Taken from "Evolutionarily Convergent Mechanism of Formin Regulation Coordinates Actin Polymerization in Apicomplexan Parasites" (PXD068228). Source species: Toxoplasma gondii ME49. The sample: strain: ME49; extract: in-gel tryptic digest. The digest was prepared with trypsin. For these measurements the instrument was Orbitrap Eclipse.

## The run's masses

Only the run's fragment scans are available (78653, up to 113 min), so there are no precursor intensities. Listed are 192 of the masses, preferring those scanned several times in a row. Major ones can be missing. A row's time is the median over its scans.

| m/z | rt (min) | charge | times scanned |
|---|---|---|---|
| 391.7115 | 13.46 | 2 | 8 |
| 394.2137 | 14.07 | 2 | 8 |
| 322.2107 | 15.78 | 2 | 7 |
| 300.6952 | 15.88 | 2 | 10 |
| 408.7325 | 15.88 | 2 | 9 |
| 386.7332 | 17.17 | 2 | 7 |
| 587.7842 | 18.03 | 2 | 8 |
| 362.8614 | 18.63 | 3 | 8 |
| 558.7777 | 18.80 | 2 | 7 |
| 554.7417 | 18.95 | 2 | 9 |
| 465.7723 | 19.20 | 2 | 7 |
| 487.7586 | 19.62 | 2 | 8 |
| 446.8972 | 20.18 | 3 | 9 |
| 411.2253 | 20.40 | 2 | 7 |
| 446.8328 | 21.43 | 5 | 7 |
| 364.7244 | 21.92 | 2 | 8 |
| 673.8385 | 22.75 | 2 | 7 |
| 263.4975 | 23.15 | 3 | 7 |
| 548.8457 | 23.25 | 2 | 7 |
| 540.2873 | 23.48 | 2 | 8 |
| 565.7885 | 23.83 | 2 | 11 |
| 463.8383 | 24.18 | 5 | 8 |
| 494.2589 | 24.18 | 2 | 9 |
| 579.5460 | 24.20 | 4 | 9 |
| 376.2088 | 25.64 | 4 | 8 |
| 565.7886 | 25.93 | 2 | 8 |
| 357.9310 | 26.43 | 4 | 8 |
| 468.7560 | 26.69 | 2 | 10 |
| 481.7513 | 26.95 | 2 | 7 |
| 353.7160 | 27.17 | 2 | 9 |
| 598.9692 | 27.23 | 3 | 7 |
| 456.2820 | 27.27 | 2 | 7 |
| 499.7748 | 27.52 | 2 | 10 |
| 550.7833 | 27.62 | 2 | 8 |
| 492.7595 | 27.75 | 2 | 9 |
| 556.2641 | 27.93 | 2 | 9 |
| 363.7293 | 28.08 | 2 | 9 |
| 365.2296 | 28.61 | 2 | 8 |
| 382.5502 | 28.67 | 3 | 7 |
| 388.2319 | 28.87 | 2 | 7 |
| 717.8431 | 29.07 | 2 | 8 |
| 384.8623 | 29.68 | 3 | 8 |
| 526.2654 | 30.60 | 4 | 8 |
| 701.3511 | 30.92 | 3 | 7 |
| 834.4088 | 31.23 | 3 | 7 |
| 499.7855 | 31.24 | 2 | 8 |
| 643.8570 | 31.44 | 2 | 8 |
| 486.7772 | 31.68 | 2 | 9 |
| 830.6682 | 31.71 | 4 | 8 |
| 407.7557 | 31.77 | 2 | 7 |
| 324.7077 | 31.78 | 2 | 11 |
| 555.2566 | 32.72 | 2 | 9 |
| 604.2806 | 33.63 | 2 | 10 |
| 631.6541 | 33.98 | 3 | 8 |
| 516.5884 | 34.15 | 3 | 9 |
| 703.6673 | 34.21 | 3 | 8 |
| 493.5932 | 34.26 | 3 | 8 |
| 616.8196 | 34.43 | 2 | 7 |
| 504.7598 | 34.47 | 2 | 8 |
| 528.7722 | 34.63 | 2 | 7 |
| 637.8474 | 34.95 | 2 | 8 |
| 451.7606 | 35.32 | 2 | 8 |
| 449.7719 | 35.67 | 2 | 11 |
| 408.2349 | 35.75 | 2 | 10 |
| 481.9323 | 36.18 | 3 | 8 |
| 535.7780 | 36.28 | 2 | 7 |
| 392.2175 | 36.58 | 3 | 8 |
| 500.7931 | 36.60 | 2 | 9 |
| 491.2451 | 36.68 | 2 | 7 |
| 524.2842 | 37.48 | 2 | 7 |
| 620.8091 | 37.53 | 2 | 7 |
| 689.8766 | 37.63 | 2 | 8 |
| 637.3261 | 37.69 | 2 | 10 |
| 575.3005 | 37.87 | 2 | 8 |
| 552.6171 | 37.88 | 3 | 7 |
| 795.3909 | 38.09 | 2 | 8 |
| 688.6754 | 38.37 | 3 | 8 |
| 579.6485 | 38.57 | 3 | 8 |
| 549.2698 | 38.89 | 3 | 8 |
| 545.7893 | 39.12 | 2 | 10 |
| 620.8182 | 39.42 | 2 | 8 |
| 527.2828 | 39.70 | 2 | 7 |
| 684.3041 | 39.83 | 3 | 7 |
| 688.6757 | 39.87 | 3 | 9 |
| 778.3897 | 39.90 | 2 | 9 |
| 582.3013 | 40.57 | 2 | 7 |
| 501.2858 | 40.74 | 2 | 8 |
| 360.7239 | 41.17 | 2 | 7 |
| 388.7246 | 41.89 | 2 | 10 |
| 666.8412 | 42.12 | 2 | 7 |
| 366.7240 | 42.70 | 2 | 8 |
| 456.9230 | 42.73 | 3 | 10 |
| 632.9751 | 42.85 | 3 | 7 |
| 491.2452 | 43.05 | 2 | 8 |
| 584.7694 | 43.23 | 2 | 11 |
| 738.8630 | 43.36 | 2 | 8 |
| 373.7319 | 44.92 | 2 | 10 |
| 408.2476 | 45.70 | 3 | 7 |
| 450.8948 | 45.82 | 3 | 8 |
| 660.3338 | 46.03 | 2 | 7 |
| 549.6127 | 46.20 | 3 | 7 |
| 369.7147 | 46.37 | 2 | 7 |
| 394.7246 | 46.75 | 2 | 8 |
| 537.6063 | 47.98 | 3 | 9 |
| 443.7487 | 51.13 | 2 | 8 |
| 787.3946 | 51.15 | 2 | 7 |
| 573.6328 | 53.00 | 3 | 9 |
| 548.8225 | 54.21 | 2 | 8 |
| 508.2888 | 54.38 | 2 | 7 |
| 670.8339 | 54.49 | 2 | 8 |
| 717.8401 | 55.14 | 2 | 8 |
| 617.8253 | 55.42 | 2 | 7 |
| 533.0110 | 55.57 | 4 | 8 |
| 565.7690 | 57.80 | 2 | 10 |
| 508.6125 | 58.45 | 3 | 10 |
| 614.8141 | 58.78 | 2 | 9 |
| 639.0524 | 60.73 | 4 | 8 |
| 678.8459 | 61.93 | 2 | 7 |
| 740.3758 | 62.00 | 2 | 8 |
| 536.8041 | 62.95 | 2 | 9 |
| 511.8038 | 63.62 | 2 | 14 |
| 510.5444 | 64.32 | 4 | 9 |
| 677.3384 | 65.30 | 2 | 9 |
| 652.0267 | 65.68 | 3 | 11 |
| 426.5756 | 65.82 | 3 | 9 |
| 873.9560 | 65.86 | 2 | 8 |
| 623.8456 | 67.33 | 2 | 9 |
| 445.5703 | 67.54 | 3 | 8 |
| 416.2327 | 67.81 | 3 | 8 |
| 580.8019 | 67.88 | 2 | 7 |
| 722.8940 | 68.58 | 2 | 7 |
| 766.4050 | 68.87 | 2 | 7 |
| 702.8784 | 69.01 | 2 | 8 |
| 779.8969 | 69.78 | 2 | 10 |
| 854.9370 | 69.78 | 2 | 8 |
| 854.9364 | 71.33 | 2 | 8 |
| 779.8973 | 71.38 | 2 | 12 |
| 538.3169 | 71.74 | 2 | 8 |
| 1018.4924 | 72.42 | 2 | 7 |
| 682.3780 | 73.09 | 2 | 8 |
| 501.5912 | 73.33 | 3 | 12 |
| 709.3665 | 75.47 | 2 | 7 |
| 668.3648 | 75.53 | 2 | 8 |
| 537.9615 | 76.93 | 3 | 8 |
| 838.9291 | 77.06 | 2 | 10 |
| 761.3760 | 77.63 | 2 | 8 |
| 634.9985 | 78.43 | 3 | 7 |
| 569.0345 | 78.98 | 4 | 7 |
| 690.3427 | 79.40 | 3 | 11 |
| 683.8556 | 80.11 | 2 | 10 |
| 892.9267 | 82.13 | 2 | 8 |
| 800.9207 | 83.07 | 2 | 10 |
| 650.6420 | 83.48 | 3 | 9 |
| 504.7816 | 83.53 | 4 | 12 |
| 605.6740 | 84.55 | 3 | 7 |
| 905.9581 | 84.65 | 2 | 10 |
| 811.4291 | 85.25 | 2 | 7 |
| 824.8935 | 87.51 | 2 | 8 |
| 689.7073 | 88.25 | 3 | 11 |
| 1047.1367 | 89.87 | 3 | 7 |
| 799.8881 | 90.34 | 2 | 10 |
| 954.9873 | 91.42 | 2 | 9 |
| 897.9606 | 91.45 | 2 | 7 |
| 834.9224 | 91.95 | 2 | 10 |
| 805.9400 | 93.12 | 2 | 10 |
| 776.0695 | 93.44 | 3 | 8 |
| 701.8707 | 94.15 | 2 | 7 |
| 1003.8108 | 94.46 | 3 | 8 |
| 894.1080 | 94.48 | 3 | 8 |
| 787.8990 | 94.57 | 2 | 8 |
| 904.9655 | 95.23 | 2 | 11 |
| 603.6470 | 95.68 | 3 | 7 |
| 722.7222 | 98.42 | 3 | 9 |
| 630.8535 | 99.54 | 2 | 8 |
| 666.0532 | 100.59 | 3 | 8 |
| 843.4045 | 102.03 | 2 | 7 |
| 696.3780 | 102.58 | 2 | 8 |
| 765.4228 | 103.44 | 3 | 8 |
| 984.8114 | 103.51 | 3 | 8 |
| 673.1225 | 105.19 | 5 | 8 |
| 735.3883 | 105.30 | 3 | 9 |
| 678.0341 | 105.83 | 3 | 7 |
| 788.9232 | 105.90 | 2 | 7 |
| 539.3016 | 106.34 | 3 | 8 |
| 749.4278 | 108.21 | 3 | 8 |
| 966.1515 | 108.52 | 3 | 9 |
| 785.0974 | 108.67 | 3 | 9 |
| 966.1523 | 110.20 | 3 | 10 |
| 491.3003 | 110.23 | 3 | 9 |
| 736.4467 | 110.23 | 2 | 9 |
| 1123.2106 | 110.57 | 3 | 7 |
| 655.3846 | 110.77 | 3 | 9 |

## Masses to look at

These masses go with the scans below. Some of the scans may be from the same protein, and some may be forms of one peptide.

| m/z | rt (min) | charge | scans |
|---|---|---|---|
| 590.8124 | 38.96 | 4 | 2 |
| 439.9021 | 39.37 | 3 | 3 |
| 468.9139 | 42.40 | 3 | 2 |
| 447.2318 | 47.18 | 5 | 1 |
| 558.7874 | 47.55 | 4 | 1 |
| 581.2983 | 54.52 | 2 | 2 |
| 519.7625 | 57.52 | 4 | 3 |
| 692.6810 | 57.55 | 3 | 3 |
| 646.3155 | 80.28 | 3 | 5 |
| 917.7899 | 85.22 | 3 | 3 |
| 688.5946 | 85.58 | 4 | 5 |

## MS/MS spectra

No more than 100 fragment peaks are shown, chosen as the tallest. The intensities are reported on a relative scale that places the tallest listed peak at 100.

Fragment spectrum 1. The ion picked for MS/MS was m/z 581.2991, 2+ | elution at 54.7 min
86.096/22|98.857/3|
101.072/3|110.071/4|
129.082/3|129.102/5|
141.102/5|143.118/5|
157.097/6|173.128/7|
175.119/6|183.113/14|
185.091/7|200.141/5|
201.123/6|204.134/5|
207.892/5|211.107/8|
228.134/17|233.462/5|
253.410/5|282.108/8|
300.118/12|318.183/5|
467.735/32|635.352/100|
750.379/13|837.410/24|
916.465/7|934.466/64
Leading candidate: LNPSDPLSYR, firm
Source protein: Uncharacterized protein (TGME49_217510, S8G8Y2)
Interpreted peaks: 86.096 -> immonium L/I, 157.097 -> internal PS-CO, 173.128 -> internal LS-CO, 175.119 -> y1, 183.113 -> internal LS-H2O, 185.091 -> internal PS, 200.141 -> a2, 201.123 -> internal LS, 211.107 -> b2-NH3, 228.134 -> b2, 282.108 -> internal PSD-H2O, 300.118 -> internal PSD, 318.183 -> y5++, 467.735 -> y8++, 635.352 -> y5, 750.379 -> y6, 837.410 -> y7, 934.466 -> y8

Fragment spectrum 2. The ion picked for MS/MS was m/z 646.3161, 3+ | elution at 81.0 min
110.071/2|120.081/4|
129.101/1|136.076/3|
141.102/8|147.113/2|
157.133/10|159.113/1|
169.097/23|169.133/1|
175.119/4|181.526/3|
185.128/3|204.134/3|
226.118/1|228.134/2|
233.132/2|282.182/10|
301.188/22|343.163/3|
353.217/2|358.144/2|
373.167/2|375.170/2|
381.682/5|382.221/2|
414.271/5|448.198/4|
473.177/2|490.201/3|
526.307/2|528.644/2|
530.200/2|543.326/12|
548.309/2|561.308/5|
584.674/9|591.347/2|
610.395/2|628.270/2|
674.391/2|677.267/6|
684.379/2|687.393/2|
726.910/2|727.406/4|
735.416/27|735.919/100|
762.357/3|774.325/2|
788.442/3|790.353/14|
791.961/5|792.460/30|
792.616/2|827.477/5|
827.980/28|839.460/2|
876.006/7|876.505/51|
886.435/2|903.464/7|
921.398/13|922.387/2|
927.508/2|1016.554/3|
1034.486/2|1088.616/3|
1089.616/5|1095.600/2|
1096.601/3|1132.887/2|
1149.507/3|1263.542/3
Leading candidate: FYHNDLMLDNIM(+15.99)IPGK, firm
Source protein: Uncharacterized protein (TGME49_217510, S8G8Y2)
Interpreted peaks: 110.071 -> immonium H, 120.081 -> immonium F, 129.101 -> y1-H2O, 136.076 -> immonium Y, 147.113 -> y1, 204.134 -> y2, 301.188 -> y3, 343.163 -> internal NDL, 375.170 -> internal NIM(+15.99), 414.271 -> y4, 448.198 -> b3, 490.201 -> internal DNIM(+15.99), 530.200 -> internal YHND, 561.308 -> y5, 610.395 -> y6-CH4SO, 674.391 -> y6, 677.267 -> b5, 762.357 -> a6, 788.442 -> y7, 790.353 -> b6, 839.460 -> y8-CH4SO, 886.435 -> y8-NH3, 903.464 -> y8, 921.398 -> b7, 1016.554 -> y9, 1034.486 -> b8, 1149.507 -> b9, 1263.542 -> b10
Looks chimeric with: ALPALPQRPTSFLPVTAR/3 at m/z 645.71, with 175.119 -> y1, 185.128 -> b2, 282.182 -> b3, 353.217 -> b4, 543.326 -> y5, 1088.616 -> y10

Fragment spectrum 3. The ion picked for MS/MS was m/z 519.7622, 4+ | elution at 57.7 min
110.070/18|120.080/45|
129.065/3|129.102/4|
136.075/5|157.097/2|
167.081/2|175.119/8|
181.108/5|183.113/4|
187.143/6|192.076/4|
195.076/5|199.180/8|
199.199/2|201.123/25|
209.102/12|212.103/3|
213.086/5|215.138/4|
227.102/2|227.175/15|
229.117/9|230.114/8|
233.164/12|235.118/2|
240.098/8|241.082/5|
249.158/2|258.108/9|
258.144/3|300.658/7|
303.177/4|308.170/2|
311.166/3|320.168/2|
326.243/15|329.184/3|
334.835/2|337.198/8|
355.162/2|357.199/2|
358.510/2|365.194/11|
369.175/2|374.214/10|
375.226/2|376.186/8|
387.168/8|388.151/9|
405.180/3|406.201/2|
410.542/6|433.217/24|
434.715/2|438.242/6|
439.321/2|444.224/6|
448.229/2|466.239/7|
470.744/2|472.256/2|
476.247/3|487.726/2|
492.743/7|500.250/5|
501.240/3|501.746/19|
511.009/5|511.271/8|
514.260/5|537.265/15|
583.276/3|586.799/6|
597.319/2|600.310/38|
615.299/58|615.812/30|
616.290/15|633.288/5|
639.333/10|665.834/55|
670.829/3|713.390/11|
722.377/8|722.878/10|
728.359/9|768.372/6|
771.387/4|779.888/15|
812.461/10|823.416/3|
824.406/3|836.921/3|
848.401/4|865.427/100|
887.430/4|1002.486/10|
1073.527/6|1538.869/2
Leading candidate: QEFLDLTGVAHPEQHAQR, firm
Source protein: Uncharacterized protein (TGME49_217510, S8G8Y2)
Interpreted peaks: 110.070 -> immonium H, 120.080 -> immonium F, 129.102 -> internal GV-CO, 157.097 -> internal GV, 175.119 -> y1, 181.108 -> internal AH-CO, 187.143 -> internal LT-CO, 201.123 -> internal LD-CO, 209.102 -> internal AH, 215.138 -> internal LT, 227.102 -> internal PE, 229.117 -> internal LD, 230.114 -> a2, 235.118 -> internal HP, 240.098 -> b2-H2O, 241.082 -> b2-NH3, 258.108 -> b2, 258.144 -> internal TGV, 303.177 -> y2, 308.170 -> internal VAH, 320.168 -> y5++, 329.184 -> internal TGVA, 334.835 -> y8+++, 355.162 -> internal PEQ, 358.510 -> y9+++, 365.194 -> internal GVAH, 374.214 -> y3, 376.186 -> internal FLD, 387.168 -> b3-H2O, 388.151 -> b3-NH3, 405.180 -> b3, 410.542 -> y11+++, 433.217 -> y7++, 444.224 -> y12+++, 492.743 -> y8-H2O++, 500.250 -> b4-H2O, 501.746 -> y8++, 511.271 -> y4, 537.265 -> y9++, 586.799 -> y10++, 633.288 -> b5, 639.333 -> y5, 665.834 -> y12++, 722.377 -> y13++, 722.878 -> y13++ iso1, 728.359 -> b6-H2O, 768.372 -> y6, 779.888 -> y14++, 848.401 -> y7-NH3, 865.427 -> y7, 887.430 -> b16++, 1002.486 -> y8, 1073.527 -> y9

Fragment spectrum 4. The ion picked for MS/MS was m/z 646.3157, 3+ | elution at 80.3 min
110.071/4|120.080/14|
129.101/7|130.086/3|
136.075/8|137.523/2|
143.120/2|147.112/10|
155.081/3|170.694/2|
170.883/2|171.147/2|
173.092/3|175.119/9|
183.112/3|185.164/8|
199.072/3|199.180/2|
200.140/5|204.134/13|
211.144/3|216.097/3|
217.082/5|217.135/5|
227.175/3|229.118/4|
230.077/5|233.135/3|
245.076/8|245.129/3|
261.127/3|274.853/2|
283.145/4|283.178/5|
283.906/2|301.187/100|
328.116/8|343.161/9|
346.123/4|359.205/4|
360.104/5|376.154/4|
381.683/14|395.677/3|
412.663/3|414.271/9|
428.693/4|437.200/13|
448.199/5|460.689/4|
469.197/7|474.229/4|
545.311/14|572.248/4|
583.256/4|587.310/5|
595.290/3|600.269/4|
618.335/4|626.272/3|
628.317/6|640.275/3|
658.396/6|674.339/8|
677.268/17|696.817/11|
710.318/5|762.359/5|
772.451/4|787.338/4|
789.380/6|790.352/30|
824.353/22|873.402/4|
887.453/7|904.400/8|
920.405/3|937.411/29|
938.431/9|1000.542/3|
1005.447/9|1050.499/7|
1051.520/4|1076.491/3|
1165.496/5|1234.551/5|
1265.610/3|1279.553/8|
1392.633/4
Same precursor as scan 2. A modification may sit on another residue here, which would move the fragments between the two sites. The peaks in common include scan 2's b3, b5, b6, y1, y2, y3 and y4.
Leading candidate: FYHNDLM(+15.99)LDNIMIPGK, firm
Source protein: Uncharacterized protein (TGME49_217510, S8G8Y2)
Interpreted peaks: 110.071 -> immonium H, 120.080 -> immonium F, 129.101 -> y1-H2O, 130.086 -> y1-NH3, 136.075 -> immonium Y, 147.112 -> y1, 155.081 -> internal PG, 204.134 -> y2, 211.144 -> internal IP, 229.118 -> internal DL, 230.077 -> internal ND, 261.127 -> internal LM(+15.99), 283.145 -> a2, 283.178 -> y3-H2O, 301.187 -> y3, 343.161 -> internal NDL, 376.154 -> internal DLM(+15.99), 395.677 -> b6++, 414.271 -> y4, 448.199 -> b3, 460.689 -> b7-NH3++, 469.197 -> b7++, 545.311 -> y5, 583.256 -> b9++, 640.275 -> b10++, 658.396 -> y6, 677.268 -> b5, 696.817 -> b11++, 762.359 -> a6, 790.352 -> b6, 1000.542 -> y9, 1165.496 -> b9, 1279.553 -> b10, 1392.633 -> b11

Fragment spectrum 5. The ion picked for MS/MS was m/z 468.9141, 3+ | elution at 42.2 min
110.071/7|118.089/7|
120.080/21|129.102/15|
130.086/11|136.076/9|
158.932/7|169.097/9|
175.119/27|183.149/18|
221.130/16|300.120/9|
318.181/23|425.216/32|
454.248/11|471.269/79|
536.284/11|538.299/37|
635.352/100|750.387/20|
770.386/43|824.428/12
Compared with scan 1, this peptide measures about 243.14 Da heavier. Shared peaks include that scan's y1, y5, y5++ and y6. Shifted by that mass: that scan's b2 to 471.269 (b4 here).
Leading candidate: SRLNPSDPLSYR, firm
Source protein: Uncharacterized protein (TGME49_217510, S8G8Y2)
Interpreted peaks: 136.076 -> immonium Y, 175.119 -> y1, 300.120 -> internal PSD, 318.181 -> y5++, 425.216 -> y3, 454.248 -> b4-NH3, 471.269 -> b4, 538.299 -> y4, 635.352 -> y5, 750.387 -> y6, 770.386 -> b7

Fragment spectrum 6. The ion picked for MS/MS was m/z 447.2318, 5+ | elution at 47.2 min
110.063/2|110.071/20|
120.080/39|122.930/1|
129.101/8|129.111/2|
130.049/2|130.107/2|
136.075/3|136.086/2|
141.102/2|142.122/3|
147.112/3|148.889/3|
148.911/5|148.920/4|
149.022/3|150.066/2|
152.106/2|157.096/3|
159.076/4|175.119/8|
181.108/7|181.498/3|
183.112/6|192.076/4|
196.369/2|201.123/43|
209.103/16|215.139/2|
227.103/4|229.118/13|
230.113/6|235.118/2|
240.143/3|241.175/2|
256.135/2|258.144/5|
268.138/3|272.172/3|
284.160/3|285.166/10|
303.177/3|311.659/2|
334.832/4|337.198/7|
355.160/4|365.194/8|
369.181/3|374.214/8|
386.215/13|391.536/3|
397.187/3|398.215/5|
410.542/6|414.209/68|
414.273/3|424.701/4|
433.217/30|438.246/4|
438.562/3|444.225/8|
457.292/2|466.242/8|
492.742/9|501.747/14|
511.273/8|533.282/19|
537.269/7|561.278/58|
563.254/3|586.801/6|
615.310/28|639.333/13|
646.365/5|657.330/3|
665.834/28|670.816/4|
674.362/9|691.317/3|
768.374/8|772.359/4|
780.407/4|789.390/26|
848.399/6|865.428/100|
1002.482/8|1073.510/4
Compared with scan 3, the neutral mass is about 156.10 Da heavier. Recurring here: scan 3's y8, y8++, y8+++, y9++, y10++, y11+++, y12++ and y12+++. Shifted by that mass: that scan's b2 to 414.209 (b3 here), b3 to 561.278 (b4 here), b5 to 789.390 (b6 here).
Leading candidate: RQEFLDLTGVAHPEQHAQR, firm
Source protein: Uncharacterized protein (TGME49_217510, S8G8Y2)
Interpreted peaks: 110.071 -> immonium H, 120.080 -> immonium F, 129.101 -> internal GV-CO, 157.096 -> internal GV, 159.076 -> internal TG, 175.119 -> y1, 181.108 -> internal AH-CO, 201.123 -> internal LD-CO, 209.103 -> internal AH, 215.139 -> internal LT, 227.103 -> internal PE, 229.118 -> internal LD, 235.118 -> internal HP, 258.144 -> internal TGV, 268.138 -> b2-NH3, 285.166 -> b2, 303.177 -> y2, 311.659 -> y5-NH3++, 334.832 -> y8+++, 355.160 -> internal PEQ, 365.194 -> internal GVAH, 374.214 -> y3, 386.215 -> a3, 391.536 -> y10+++, 397.187 -> b3-NH3, 410.542 -> y11+++, 414.209 -> b3, 424.701 -> y7-NH3++, 433.217 -> y7++, 444.225 -> y12+++, 492.742 -> y8-H2O++, 501.747 -> y8++, 511.273 -> y4, 533.282 -> a4, 537.269 -> y9++, 561.278 -> b4, 563.254 -> internal PEQHA, 586.801 -> y10++, 615.310 -> y11++, 639.333 -> y5, 646.365 -> a5, 657.330 -> b5-NH3, 665.834 -> y12++, 674.362 -> b5, 691.317 -> internal PEQHAQ, 768.374 -> y6, 772.359 -> b6-NH3, 789.390 -> b6, 848.399 -> y7-NH3, 865.428 -> y7, 1002.482 -> y8

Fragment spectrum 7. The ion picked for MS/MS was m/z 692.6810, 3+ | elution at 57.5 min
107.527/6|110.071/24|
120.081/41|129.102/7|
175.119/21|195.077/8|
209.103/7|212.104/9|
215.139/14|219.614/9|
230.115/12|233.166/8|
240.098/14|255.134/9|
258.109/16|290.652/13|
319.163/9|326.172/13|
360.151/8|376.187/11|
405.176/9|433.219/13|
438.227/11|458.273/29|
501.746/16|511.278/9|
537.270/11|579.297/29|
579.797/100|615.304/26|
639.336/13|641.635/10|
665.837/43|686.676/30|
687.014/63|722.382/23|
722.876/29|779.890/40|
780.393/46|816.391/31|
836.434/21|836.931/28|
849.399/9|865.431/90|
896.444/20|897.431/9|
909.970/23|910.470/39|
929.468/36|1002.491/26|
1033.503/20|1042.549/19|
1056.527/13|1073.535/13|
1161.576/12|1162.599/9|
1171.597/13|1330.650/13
The same neutral mass as scan 3, at another charge and at about the same time. Shared peaks include scan 3's y7++, y8, y8++, y9, y9++, y12++, y13++ and y14++.
Leading candidate: QEFLDLTGVAHPEQHAQR, firm
Source protein: Uncharacterized protein (TGME49_217510, S8G8Y2)
Interpreted peaks: 110.071 -> immonium H, 120.081 -> immonium F, 175.119 -> y1, 209.103 -> internal AH, 215.139 -> internal LT, 230.115 -> a2, 240.098 -> b2-H2O, 258.109 -> b2, 376.187 -> internal FLD, 405.176 -> b3, 433.219 -> y7++, 501.746 -> y8++, 511.278 -> y4, 537.270 -> y9++, 615.304 -> y11++, 639.336 -> y5, 665.837 -> y12++, 686.676 -> precursor-H2O+++, 687.014 -> precursor-NH3+++, 722.382 -> y13++, 779.890 -> y14++, 780.393 -> y14++ iso1, 836.434 -> y15++, 836.931 -> y15++ iso1, 865.431 -> y7, 909.970 -> y16++, 910.470 -> y16++ iso1, 1002.491 -> y8, 1056.527 -> b10-H2O, 1073.535 -> y9, 1330.650 -> y12

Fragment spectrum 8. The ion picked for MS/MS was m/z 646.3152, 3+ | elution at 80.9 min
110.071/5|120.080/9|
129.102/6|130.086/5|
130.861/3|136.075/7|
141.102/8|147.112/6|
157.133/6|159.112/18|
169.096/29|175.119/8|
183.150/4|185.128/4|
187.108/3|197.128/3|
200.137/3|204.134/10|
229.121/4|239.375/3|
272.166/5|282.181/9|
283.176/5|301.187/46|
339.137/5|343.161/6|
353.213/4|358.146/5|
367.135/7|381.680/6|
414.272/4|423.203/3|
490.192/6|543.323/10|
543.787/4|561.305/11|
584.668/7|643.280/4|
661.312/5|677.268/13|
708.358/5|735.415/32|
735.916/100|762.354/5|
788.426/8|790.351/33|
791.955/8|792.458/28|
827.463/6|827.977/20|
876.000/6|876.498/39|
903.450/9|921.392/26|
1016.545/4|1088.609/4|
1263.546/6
Same precursor as scan 4. A modification may sit on another residue here, which would move the fragments between the two sites. Shared peaks include scan 4's b5, b6, y1, y2, y3 and y4.
Leading candidate: FYHNDLMLDNIM(+15.99)IPGK, firm
Source protein: Uncharacterized protein (TGME49_217510, S8G8Y2)
Interpreted peaks: 110.071 -> immonium H, 120.080 -> immonium F, 129.102 -> y1-H2O, 130.086 -> y1-NH3, 136.075 -> immonium Y, 147.112 -> y1, 187.108 -> y2-NH3, 204.134 -> y2, 283.176 -> y3-H2O, 301.187 -> y3, 339.137 -> b5++, 343.161 -> internal NDL, 367.135 -> internal HND, 414.272 -> y4, 561.305 -> y5, 677.268 -> b5, 762.354 -> a6, 788.426 -> y7, 790.351 -> b6, 903.450 -> y8, 921.392 -> b7, 1016.545 -> y9, 1263.546 -> b10

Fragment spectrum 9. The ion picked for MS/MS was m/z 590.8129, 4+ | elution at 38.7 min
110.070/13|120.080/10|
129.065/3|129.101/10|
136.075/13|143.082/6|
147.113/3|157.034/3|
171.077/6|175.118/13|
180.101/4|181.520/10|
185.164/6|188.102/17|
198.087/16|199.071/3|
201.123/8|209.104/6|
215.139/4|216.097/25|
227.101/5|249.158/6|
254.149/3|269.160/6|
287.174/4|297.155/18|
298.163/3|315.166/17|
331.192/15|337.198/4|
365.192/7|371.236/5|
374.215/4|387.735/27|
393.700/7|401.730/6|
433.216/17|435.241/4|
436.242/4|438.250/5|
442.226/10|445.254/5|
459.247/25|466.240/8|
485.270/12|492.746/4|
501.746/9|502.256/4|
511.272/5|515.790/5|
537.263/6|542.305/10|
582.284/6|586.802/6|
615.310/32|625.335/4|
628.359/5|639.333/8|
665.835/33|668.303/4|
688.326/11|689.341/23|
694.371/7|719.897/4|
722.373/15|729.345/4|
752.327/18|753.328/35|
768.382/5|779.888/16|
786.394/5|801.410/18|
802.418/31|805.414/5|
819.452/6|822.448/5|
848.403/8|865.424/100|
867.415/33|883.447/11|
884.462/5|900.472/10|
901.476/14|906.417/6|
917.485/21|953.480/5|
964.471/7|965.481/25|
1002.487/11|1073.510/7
Compared with scan 6, this peptide measures about 128.10 Da heavier. The peaks in common include scan 6's y7, y7++, y8, y8++, y9++, y10++, y11++ and y12++. Moved by the same mass: that scan's b3 to 542.305 (b4 here), b6 to 917.485 (b7 here).
Leading candidate: KRQEFLDLTGVAHPEQHAQR, firm
Source protein: Uncharacterized protein (TGME49_217510, S8G8Y2)
Interpreted peaks: 110.070 -> immonium H, 120.080 -> immonium F, 175.118 -> y1, 209.104 -> internal AH, 215.139 -> internal LT, 227.101 -> internal PE, 365.192 -> internal GVAH, 374.215 -> y3, 401.730 -> b6++, 433.216 -> y7++, 459.247 -> b7++, 492.746 -> y8-H2O++, 501.746 -> y8++, 511.272 -> y4, 515.790 -> b8++, 537.263 -> y9++, 542.305 -> b4, 586.802 -> y10++, 615.310 -> y11++, 639.333 -> y5, 665.835 -> y12++, 722.373 -> y13++, 768.382 -> y6, 779.888 -> y14++, 848.403 -> y7-NH3, 865.424 -> y7, 900.472 -> b7-NH3, 917.485 -> b7, 965.481 -> y17-H2O++, 1002.487 -> y8, 1073.510 -> y9
Looks chimeric with: NTVISDDLM(+15.99)R/2 at m/z 590.29, with 216.097 -> b2, 315.166 -> b3, 435.241 -> y3, 752.327 -> y6, 964.471 -> y8

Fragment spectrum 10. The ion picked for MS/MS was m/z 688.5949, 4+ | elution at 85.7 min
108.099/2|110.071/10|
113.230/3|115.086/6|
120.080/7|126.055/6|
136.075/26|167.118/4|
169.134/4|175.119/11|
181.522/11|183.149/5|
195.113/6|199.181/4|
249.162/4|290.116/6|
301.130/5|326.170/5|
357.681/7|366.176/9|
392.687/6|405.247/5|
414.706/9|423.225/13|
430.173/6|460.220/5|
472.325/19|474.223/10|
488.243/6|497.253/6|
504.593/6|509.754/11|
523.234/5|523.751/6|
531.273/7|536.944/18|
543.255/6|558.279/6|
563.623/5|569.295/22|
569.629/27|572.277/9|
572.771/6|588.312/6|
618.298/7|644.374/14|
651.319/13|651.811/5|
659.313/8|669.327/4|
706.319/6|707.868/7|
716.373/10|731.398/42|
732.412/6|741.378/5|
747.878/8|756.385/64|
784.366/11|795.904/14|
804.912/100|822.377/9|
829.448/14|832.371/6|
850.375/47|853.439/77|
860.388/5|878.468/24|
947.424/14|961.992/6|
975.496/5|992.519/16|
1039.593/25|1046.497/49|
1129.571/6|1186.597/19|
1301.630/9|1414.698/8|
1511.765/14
Leading candidate: GSYLEHYPVPPPLDGHNFSGDALLR, firm
Source protein: Uncharacterized protein (TGME49_217510, S8G8Y2)
Interpreted peaks: 110.071 -> immonium H, 120.080 -> immonium F, 136.075 -> immonium Y, 167.118 -> internal PP-CO, 175.119 -> y1, 195.113 -> internal PP, 290.116 -> b3-H2O, 301.130 -> internal HY, 326.170 -> internal PLD, 405.247 -> internal PPPL, 423.225 -> internal PPLD, 430.173 -> internal EHY, 472.325 -> y4, 474.223 -> b8++, 497.253 -> internal HYPV, 504.593 -> y14+++, 523.751 -> b9++, 536.944 -> y15+++, 543.255 -> internal YLEH, 569.295 -> y16+++, 569.629 -> y16+++ iso1, 572.277 -> b10++, 644.374 -> y6, 651.319 -> y12++, 669.327 -> b12++, 731.398 -> y7, 747.878 -> y14-NH3++, 756.385 -> y14++, 784.366 -> b22+++, 795.904 -> y15-H2O++, 804.912 -> y15++, 822.377 -> a7, 832.371 -> b7-H2O, 850.375 -> b7, 853.439 -> y16++, 878.468 -> y8, 947.424 -> b8, 975.496 -> y9-NH3, 992.519 -> y9, 1046.497 -> b9, 1129.571 -> y10, 1186.597 -> y11, 1301.630 -> y12, 1414.698 -> y13, 1511.765 -> y14

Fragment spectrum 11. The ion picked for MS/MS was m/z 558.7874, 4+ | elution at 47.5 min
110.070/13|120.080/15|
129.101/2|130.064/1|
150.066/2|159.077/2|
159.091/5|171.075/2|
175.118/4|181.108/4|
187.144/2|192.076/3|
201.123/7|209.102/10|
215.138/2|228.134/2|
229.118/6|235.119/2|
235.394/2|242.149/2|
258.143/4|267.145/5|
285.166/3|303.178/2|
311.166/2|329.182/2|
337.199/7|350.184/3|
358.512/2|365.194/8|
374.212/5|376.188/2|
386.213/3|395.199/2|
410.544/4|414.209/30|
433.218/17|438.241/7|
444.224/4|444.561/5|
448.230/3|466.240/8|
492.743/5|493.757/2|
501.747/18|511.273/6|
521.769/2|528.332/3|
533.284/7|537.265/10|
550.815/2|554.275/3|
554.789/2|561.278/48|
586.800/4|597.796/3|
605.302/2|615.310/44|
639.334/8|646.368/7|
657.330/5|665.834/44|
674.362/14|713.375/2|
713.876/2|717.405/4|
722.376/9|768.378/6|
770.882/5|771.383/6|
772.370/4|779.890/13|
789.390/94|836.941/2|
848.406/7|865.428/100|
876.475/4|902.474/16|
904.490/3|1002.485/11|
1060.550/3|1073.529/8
The same neutral mass as scan 6, at another charge and at about the same time. The peaks in common include that scan's y8, y8++, y9++, y10++, y11++, y11+++, y12++ and y12+++.
Leading candidate: RQEFLDLTGVAHPEQHAQR, firm
Source protein: Uncharacterized protein (TGME49_217510, S8G8Y2)
Interpreted peaks: 110.070 -> immonium H, 120.080 -> immonium F, 159.077 -> internal TG, 175.118 -> y1, 181.108 -> internal AH-CO, 187.144 -> internal LT-CO, 201.123 -> internal LD-CO, 209.102 -> internal AH, 215.138 -> internal LT, 228.134 -> internal GVA, 229.118 -> internal LD, 235.119 -> internal HP, 258.143 -> internal TGV, 285.166 -> b2, 303.178 -> y2, 329.182 -> internal TGVA, 358.512 -> y9+++, 365.194 -> internal GVAH, 374.212 -> y3, 376.188 -> internal FLD, 386.213 -> a3, 395.199 -> b6++, 410.544 -> y11+++, 414.209 -> b3, 433.218 -> y7++, 444.224 -> y12+++, 444.561 -> y12+++ iso1, 492.743 -> y8-H2O++, 501.747 -> y8++, 511.273 -> y4, 521.769 -> b9-H2O++, 533.284 -> a4, 537.265 -> y9++, 561.278 -> b4, 586.800 -> y10++, 615.310 -> y11++, 639.334 -> y5, 646.368 -> a5, 657.330 -> b5-NH3, 665.834 -> y12++, 674.362 -> b5, 713.375 -> y13-H2O++, 713.876 -> y13-H2O++ iso1, 722.376 -> y13++, 768.378 -> y6, 770.882 -> y14-H2O++, 771.383 -> b6-H2O, 772.370 -> b6-NH3, 779.890 -> y14++, 789.390 -> b6, 848.406 -> y7-NH3, 865.428 -> y7, 902.474 -> b7, 1002.485 -> y8, 1060.550 -> b9, 1073.529 -> y9

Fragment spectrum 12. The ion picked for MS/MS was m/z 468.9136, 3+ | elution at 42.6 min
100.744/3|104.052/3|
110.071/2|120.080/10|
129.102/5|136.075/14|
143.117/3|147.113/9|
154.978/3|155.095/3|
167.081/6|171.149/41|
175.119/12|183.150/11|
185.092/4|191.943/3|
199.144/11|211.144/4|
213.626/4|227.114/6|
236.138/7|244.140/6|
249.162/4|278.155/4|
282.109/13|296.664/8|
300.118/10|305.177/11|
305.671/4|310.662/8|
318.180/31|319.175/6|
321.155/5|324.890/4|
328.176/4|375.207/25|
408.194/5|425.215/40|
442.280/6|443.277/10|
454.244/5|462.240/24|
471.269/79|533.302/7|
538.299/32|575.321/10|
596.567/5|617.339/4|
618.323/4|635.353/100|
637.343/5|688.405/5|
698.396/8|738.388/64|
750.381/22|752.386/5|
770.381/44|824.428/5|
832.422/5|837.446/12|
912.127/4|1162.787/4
The same precursor as scan 5 and at about the same time. Recurring here: that scan's b4, b7, y1, y3, y4, y5, y5++ and y6.
Leading candidate: SRLNPSDPLSYR, firm
Source protein: Uncharacterized protein (TGME49_217510, S8G8Y2)
Interpreted peaks: 136.075 -> immonium Y, 167.081 -> internal PS-H2O, 175.119 -> y1, 183.150 -> internal PL-CO, 185.092 -> internal PS, 211.144 -> internal PL, 227.114 -> b2-NH3, 236.138 -> b4++, 244.140 -> b2, 282.109 -> internal PSD-H2O, 300.118 -> internal PSD, 318.180 -> y5++, 319.175 -> b6-H2O++, 321.155 -> y2-NH3, 425.215 -> y3, 443.277 -> a4, 454.244 -> b4-NH3, 471.269 -> b4, 538.299 -> y4, 617.339 -> y5-H2O, 618.323 -> y5-NH3, 635.353 -> y5, 637.343 -> b6-H2O, 750.381 -> y6, 770.381 -> b7
Looks chimeric with: VVYISPMK/2 at m/z 468.76, with 147.113 -> y1, 199.144 -> b2, 278.155 -> y2, 375.207 -> y3, 462.240 -> y4, 575.321 -> y5, 738.388 -> y6

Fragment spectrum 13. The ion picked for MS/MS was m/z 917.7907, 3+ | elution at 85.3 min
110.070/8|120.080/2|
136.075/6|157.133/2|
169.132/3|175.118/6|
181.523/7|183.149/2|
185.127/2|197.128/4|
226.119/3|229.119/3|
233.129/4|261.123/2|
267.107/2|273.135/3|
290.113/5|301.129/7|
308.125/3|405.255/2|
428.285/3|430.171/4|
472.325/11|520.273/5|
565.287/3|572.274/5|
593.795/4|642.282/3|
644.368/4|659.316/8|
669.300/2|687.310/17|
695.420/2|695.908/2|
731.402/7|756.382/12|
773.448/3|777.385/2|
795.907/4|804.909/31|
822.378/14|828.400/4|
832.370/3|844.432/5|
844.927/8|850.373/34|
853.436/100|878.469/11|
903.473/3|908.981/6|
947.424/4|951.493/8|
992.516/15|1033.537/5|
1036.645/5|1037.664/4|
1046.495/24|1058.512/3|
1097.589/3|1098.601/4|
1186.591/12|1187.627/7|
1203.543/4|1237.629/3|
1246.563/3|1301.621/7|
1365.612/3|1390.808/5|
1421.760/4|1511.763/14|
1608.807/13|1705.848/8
Same neutral mass as scan 10, in a different charge state and at about the same time. Recurring here: scan 10's y8, y9, y11, y12, y14, y14++, y15++ and y16++.
Leading candidate: GSYLEHYPVPPPLDGHNFSGDALLR, firm
Source protein: Uncharacterized protein (TGME49_217510, S8G8Y2)
Interpreted peaks: 110.070 -> immonium H, 120.080 -> immonium F, 136.075 -> immonium Y, 157.133 -> internal AL-CO, 169.132 -> internal PV-CO, 175.118 -> y1, 185.127 -> internal AL, 197.128 -> internal PV, 229.119 -> internal LD, 233.129 -> internal YP-CO, 261.123 -> internal YP, 267.107 -> internal EH, 273.135 -> internal HY-CO, 290.113 -> b3-H2O, 301.129 -> internal HY, 308.125 -> b3, 430.171 -> internal EHY, 472.325 -> y4, 520.273 -> internal PPPLD, 565.287 -> y10++, 572.274 -> b10++, 593.795 -> y11++, 644.368 -> y6, 659.316 -> a6, 669.300 -> b6-H2O, 687.310 -> b6, 731.402 -> y7, 756.382 -> y14++, 795.907 -> y15-H2O++, 804.909 -> y15++, 822.378 -> a7, 832.370 -> b7-H2O, 844.432 -> y16-H2O++, 844.927 -> y16-NH3++, 850.373 -> b7, 853.436 -> y16++, 878.469 -> y8, 947.424 -> b8, 951.493 -> y18++, 992.516 -> y9, 1046.495 -> b9, 1186.591 -> y11, 1301.621 -> y12, 1511.763 -> y14, 1608.807 -> y15, 1705.848 -> y16

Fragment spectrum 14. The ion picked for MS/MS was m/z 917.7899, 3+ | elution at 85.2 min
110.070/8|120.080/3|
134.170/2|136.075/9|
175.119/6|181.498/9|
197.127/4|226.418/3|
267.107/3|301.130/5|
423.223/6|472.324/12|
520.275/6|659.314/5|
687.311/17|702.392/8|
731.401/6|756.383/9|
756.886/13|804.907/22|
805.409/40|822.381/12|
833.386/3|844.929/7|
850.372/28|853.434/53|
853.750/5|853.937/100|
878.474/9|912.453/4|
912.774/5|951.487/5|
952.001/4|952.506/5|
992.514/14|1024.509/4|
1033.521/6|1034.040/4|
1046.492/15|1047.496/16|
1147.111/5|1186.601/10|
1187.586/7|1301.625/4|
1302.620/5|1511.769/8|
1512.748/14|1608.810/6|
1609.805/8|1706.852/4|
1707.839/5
The same precursor as scan 13 and at about the same time. Shared peaks include scan 13's y11, y12, y14, y14++, y15, y15++, y16++ and y18++.
Leading candidate: GSYLEHYPVPPPLDGHNFSGDALLR, firm
Source protein: Uncharacterized protein (TGME49_217510, S8G8Y2)
Interpreted peaks: 110.070 -> immonium H, 120.080 -> immonium F, 136.075 -> immonium Y, 175.119 -> y1, 197.127 -> internal PV, 267.107 -> internal EH, 301.130 -> internal HY, 423.223 -> internal PPLD, 472.324 -> y4, 520.275 -> internal PPPLD, 659.314 -> a6, 687.311 -> b6, 731.401 -> y7, 756.383 -> y14++, 756.886 -> y14++ iso1, 804.907 -> y15++, 805.409 -> y15++ iso1, 822.381 -> a7, 844.929 -> y16-NH3++, 850.372 -> b7, 853.434 -> y16++, 853.937 -> y16++ iso1, 878.474 -> y8, 951.487 -> y18++, 992.514 -> y9, 1024.509 -> y19-NH3++, 1046.492 -> b9, 1047.496 -> b9 iso1, 1186.601 -> y11, 1301.625 -> y12, 1302.620 -> y12 iso1, 1511.769 -> y14, 1608.810 -> y15, 1609.805 -> y15 iso1

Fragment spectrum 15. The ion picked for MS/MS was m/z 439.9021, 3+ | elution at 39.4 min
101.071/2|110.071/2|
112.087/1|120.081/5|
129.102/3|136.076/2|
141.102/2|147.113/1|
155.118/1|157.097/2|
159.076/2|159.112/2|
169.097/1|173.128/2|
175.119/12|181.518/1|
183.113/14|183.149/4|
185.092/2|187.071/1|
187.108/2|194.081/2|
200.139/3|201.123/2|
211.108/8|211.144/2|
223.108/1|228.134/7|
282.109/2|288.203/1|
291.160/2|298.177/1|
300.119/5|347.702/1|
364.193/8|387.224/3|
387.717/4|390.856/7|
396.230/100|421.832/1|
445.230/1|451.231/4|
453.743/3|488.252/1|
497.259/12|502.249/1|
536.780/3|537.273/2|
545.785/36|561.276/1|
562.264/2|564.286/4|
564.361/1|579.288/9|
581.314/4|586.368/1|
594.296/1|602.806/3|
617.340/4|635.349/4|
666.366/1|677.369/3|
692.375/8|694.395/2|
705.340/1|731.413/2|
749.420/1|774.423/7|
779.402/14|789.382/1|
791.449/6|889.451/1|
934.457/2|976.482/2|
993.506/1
Relative to scan 1, the neutral mass is about 156.10 Da heavier. The peaks in common include scan 1's b2 and y1. Moved by the same mass, divided by the ion's charge: scan 1's y5 to 791.449 (y6 here), y5++ to 396.230 (y6++ here), y7 to 993.506 (y8 here), y8++ to 545.785 (y9++ here).
Leading candidate: LNPSDPLSYRR, firm
Source protein: Uncharacterized protein (TGME49_217510, S8G8Y2)
Interpreted peaks: 112.087 -> immonium R-NH3, 136.076 -> immonium Y, 157.097 -> internal PS-CO, 173.128 -> internal LS-CO, 175.119 -> y1, 183.113 -> internal LS-H2O, 183.149 -> internal PL-CO, 185.092 -> internal PS, 200.139 -> a2, 201.123 -> internal LS, 211.108 -> b2-NH3, 211.144 -> internal PL, 228.134 -> b2, 282.109 -> internal PSD-H2O, 291.160 -> y4++, 298.177 -> internal PLS, 300.119 -> internal PSD, 347.702 -> y5++, 364.193 -> y9+++, 387.224 -> y6-H2O++, 387.717 -> y6-NH3++, 396.230 -> y6++, 445.230 -> y7-NH3++, 453.743 -> y7++, 488.252 -> y8-H2O++, 497.259 -> y8++, 536.780 -> y9-H2O++, 537.273 -> y9-NH3++, 545.785 -> y9++, 564.286 -> y4-NH3, 581.314 -> y4, 594.296 -> y10-NH3++, 602.806 -> y10++, 617.340 -> internal PLSYR, 677.369 -> y5-NH3, 694.395 -> y5, 774.423 -> y6-NH3, 791.449 -> y6, 889.451 -> y7-NH3, 976.482 -> y8-NH3, 993.506 -> y8

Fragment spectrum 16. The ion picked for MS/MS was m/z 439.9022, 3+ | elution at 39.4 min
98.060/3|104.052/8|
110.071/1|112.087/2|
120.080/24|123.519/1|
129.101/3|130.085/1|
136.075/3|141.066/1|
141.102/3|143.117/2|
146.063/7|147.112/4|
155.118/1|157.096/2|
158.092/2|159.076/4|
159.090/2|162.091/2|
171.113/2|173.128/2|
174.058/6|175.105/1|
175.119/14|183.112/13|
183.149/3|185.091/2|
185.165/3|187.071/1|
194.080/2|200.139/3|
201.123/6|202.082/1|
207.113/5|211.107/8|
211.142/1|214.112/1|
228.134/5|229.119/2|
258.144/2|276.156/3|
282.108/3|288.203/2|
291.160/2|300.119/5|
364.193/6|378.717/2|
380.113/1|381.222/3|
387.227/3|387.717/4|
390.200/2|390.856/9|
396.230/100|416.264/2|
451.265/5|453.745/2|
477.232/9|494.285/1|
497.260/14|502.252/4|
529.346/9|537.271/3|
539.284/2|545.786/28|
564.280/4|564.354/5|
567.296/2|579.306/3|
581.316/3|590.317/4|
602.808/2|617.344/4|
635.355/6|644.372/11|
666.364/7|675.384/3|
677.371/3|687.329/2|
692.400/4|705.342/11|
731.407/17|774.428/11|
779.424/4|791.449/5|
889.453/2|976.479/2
The same precursor as scan 15 and at about the same time. Recurring here: scan 15's y4++, y6, y6++, y7++, y8++, y9++, y9+++ and y10++.
Leading candidate: LNPSDPLSYRR, firm
Source protein: Uncharacterized protein (TGME49_217510, S8G8Y2)
Interpreted peaks: 112.087 -> immonium R-NH3, 136.075 -> immonium Y, 157.096 -> internal PS-CO, 158.092 -> y1-NH3, 173.128 -> internal LS-CO, 175.119 -> y1, 183.112 -> internal LS-H2O, 183.149 -> internal PL-CO, 185.091 -> internal PS, 200.139 -> a2, 201.123 -> internal LS, 211.107 -> b2-NH3, 211.142 -> internal PL, 228.134 -> b2, 282.108 -> internal PSD-H2O, 291.160 -> y4++, 300.119 -> internal PSD, 364.193 -> y9+++, 387.227 -> y6-H2O++, 387.717 -> y6-NH3++, 396.230 -> y6++, 453.745 -> y7++, 494.285 -> y3, 497.260 -> y8++, 537.271 -> y9-NH3++, 545.786 -> y9++, 581.316 -> y4, 602.808 -> y10++, 617.344 -> internal PLSYR, 677.371 -> y5-NH3, 774.428 -> y6-NH3, 791.449 -> y6, 889.453 -> y7-NH3, 976.479 -> y8-NH3

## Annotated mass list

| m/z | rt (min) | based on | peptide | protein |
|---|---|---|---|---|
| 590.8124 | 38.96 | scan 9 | KRQEFLDLTGVAHPEQHAQR | Uncharacterized protein (S8G8Y2) |
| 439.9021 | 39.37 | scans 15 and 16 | LNPSDPLSYRR | Uncharacterized protein (S8G8Y2) |
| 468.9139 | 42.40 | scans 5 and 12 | SRLNPSDPLSYR | Uncharacterized protein (S8G8Y2) |
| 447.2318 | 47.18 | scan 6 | RQEFLDLTGVAHPEQHAQR | Uncharacterized protein (S8G8Y2) |
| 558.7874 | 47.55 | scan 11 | RQEFLDLTGVAHPEQHAQR | Uncharacterized protein (S8G8Y2) |
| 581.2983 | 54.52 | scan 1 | LNPSDPLSYR | Uncharacterized protein (S8G8Y2) |
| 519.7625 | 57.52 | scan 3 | QEFLDLTGVAHPEQHAQR | Uncharacterized protein (S8G8Y2) |
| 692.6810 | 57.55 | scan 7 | QEFLDLTGVAHPEQHAQR | Uncharacterized protein (S8G8Y2) |
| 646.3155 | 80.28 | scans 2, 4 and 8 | FYHNDLM(+15.99)LDNIMIPGK | Uncharacterized protein (S8G8Y2) |
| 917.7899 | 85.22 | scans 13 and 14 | GSYLEHYPVPPPLDGHNFSGDALLR | Uncharacterized protein (S8G8Y2) |
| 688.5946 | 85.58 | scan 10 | GSYLEHYPVPPPLDGHNFSGDALLR | Uncharacterized protein (S8G8Y2) |

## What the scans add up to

- Scans 1, 2, 3, 4, 5, 6, 7, 8, 9, 10, 11, 12, 13, 14, 15 and 16: 8 peptides of Uncharacterized protein (TGME49_217510, S8G8Y2). These scans cover residues 203-222, 227-264 and 275-290 of its 380 residues.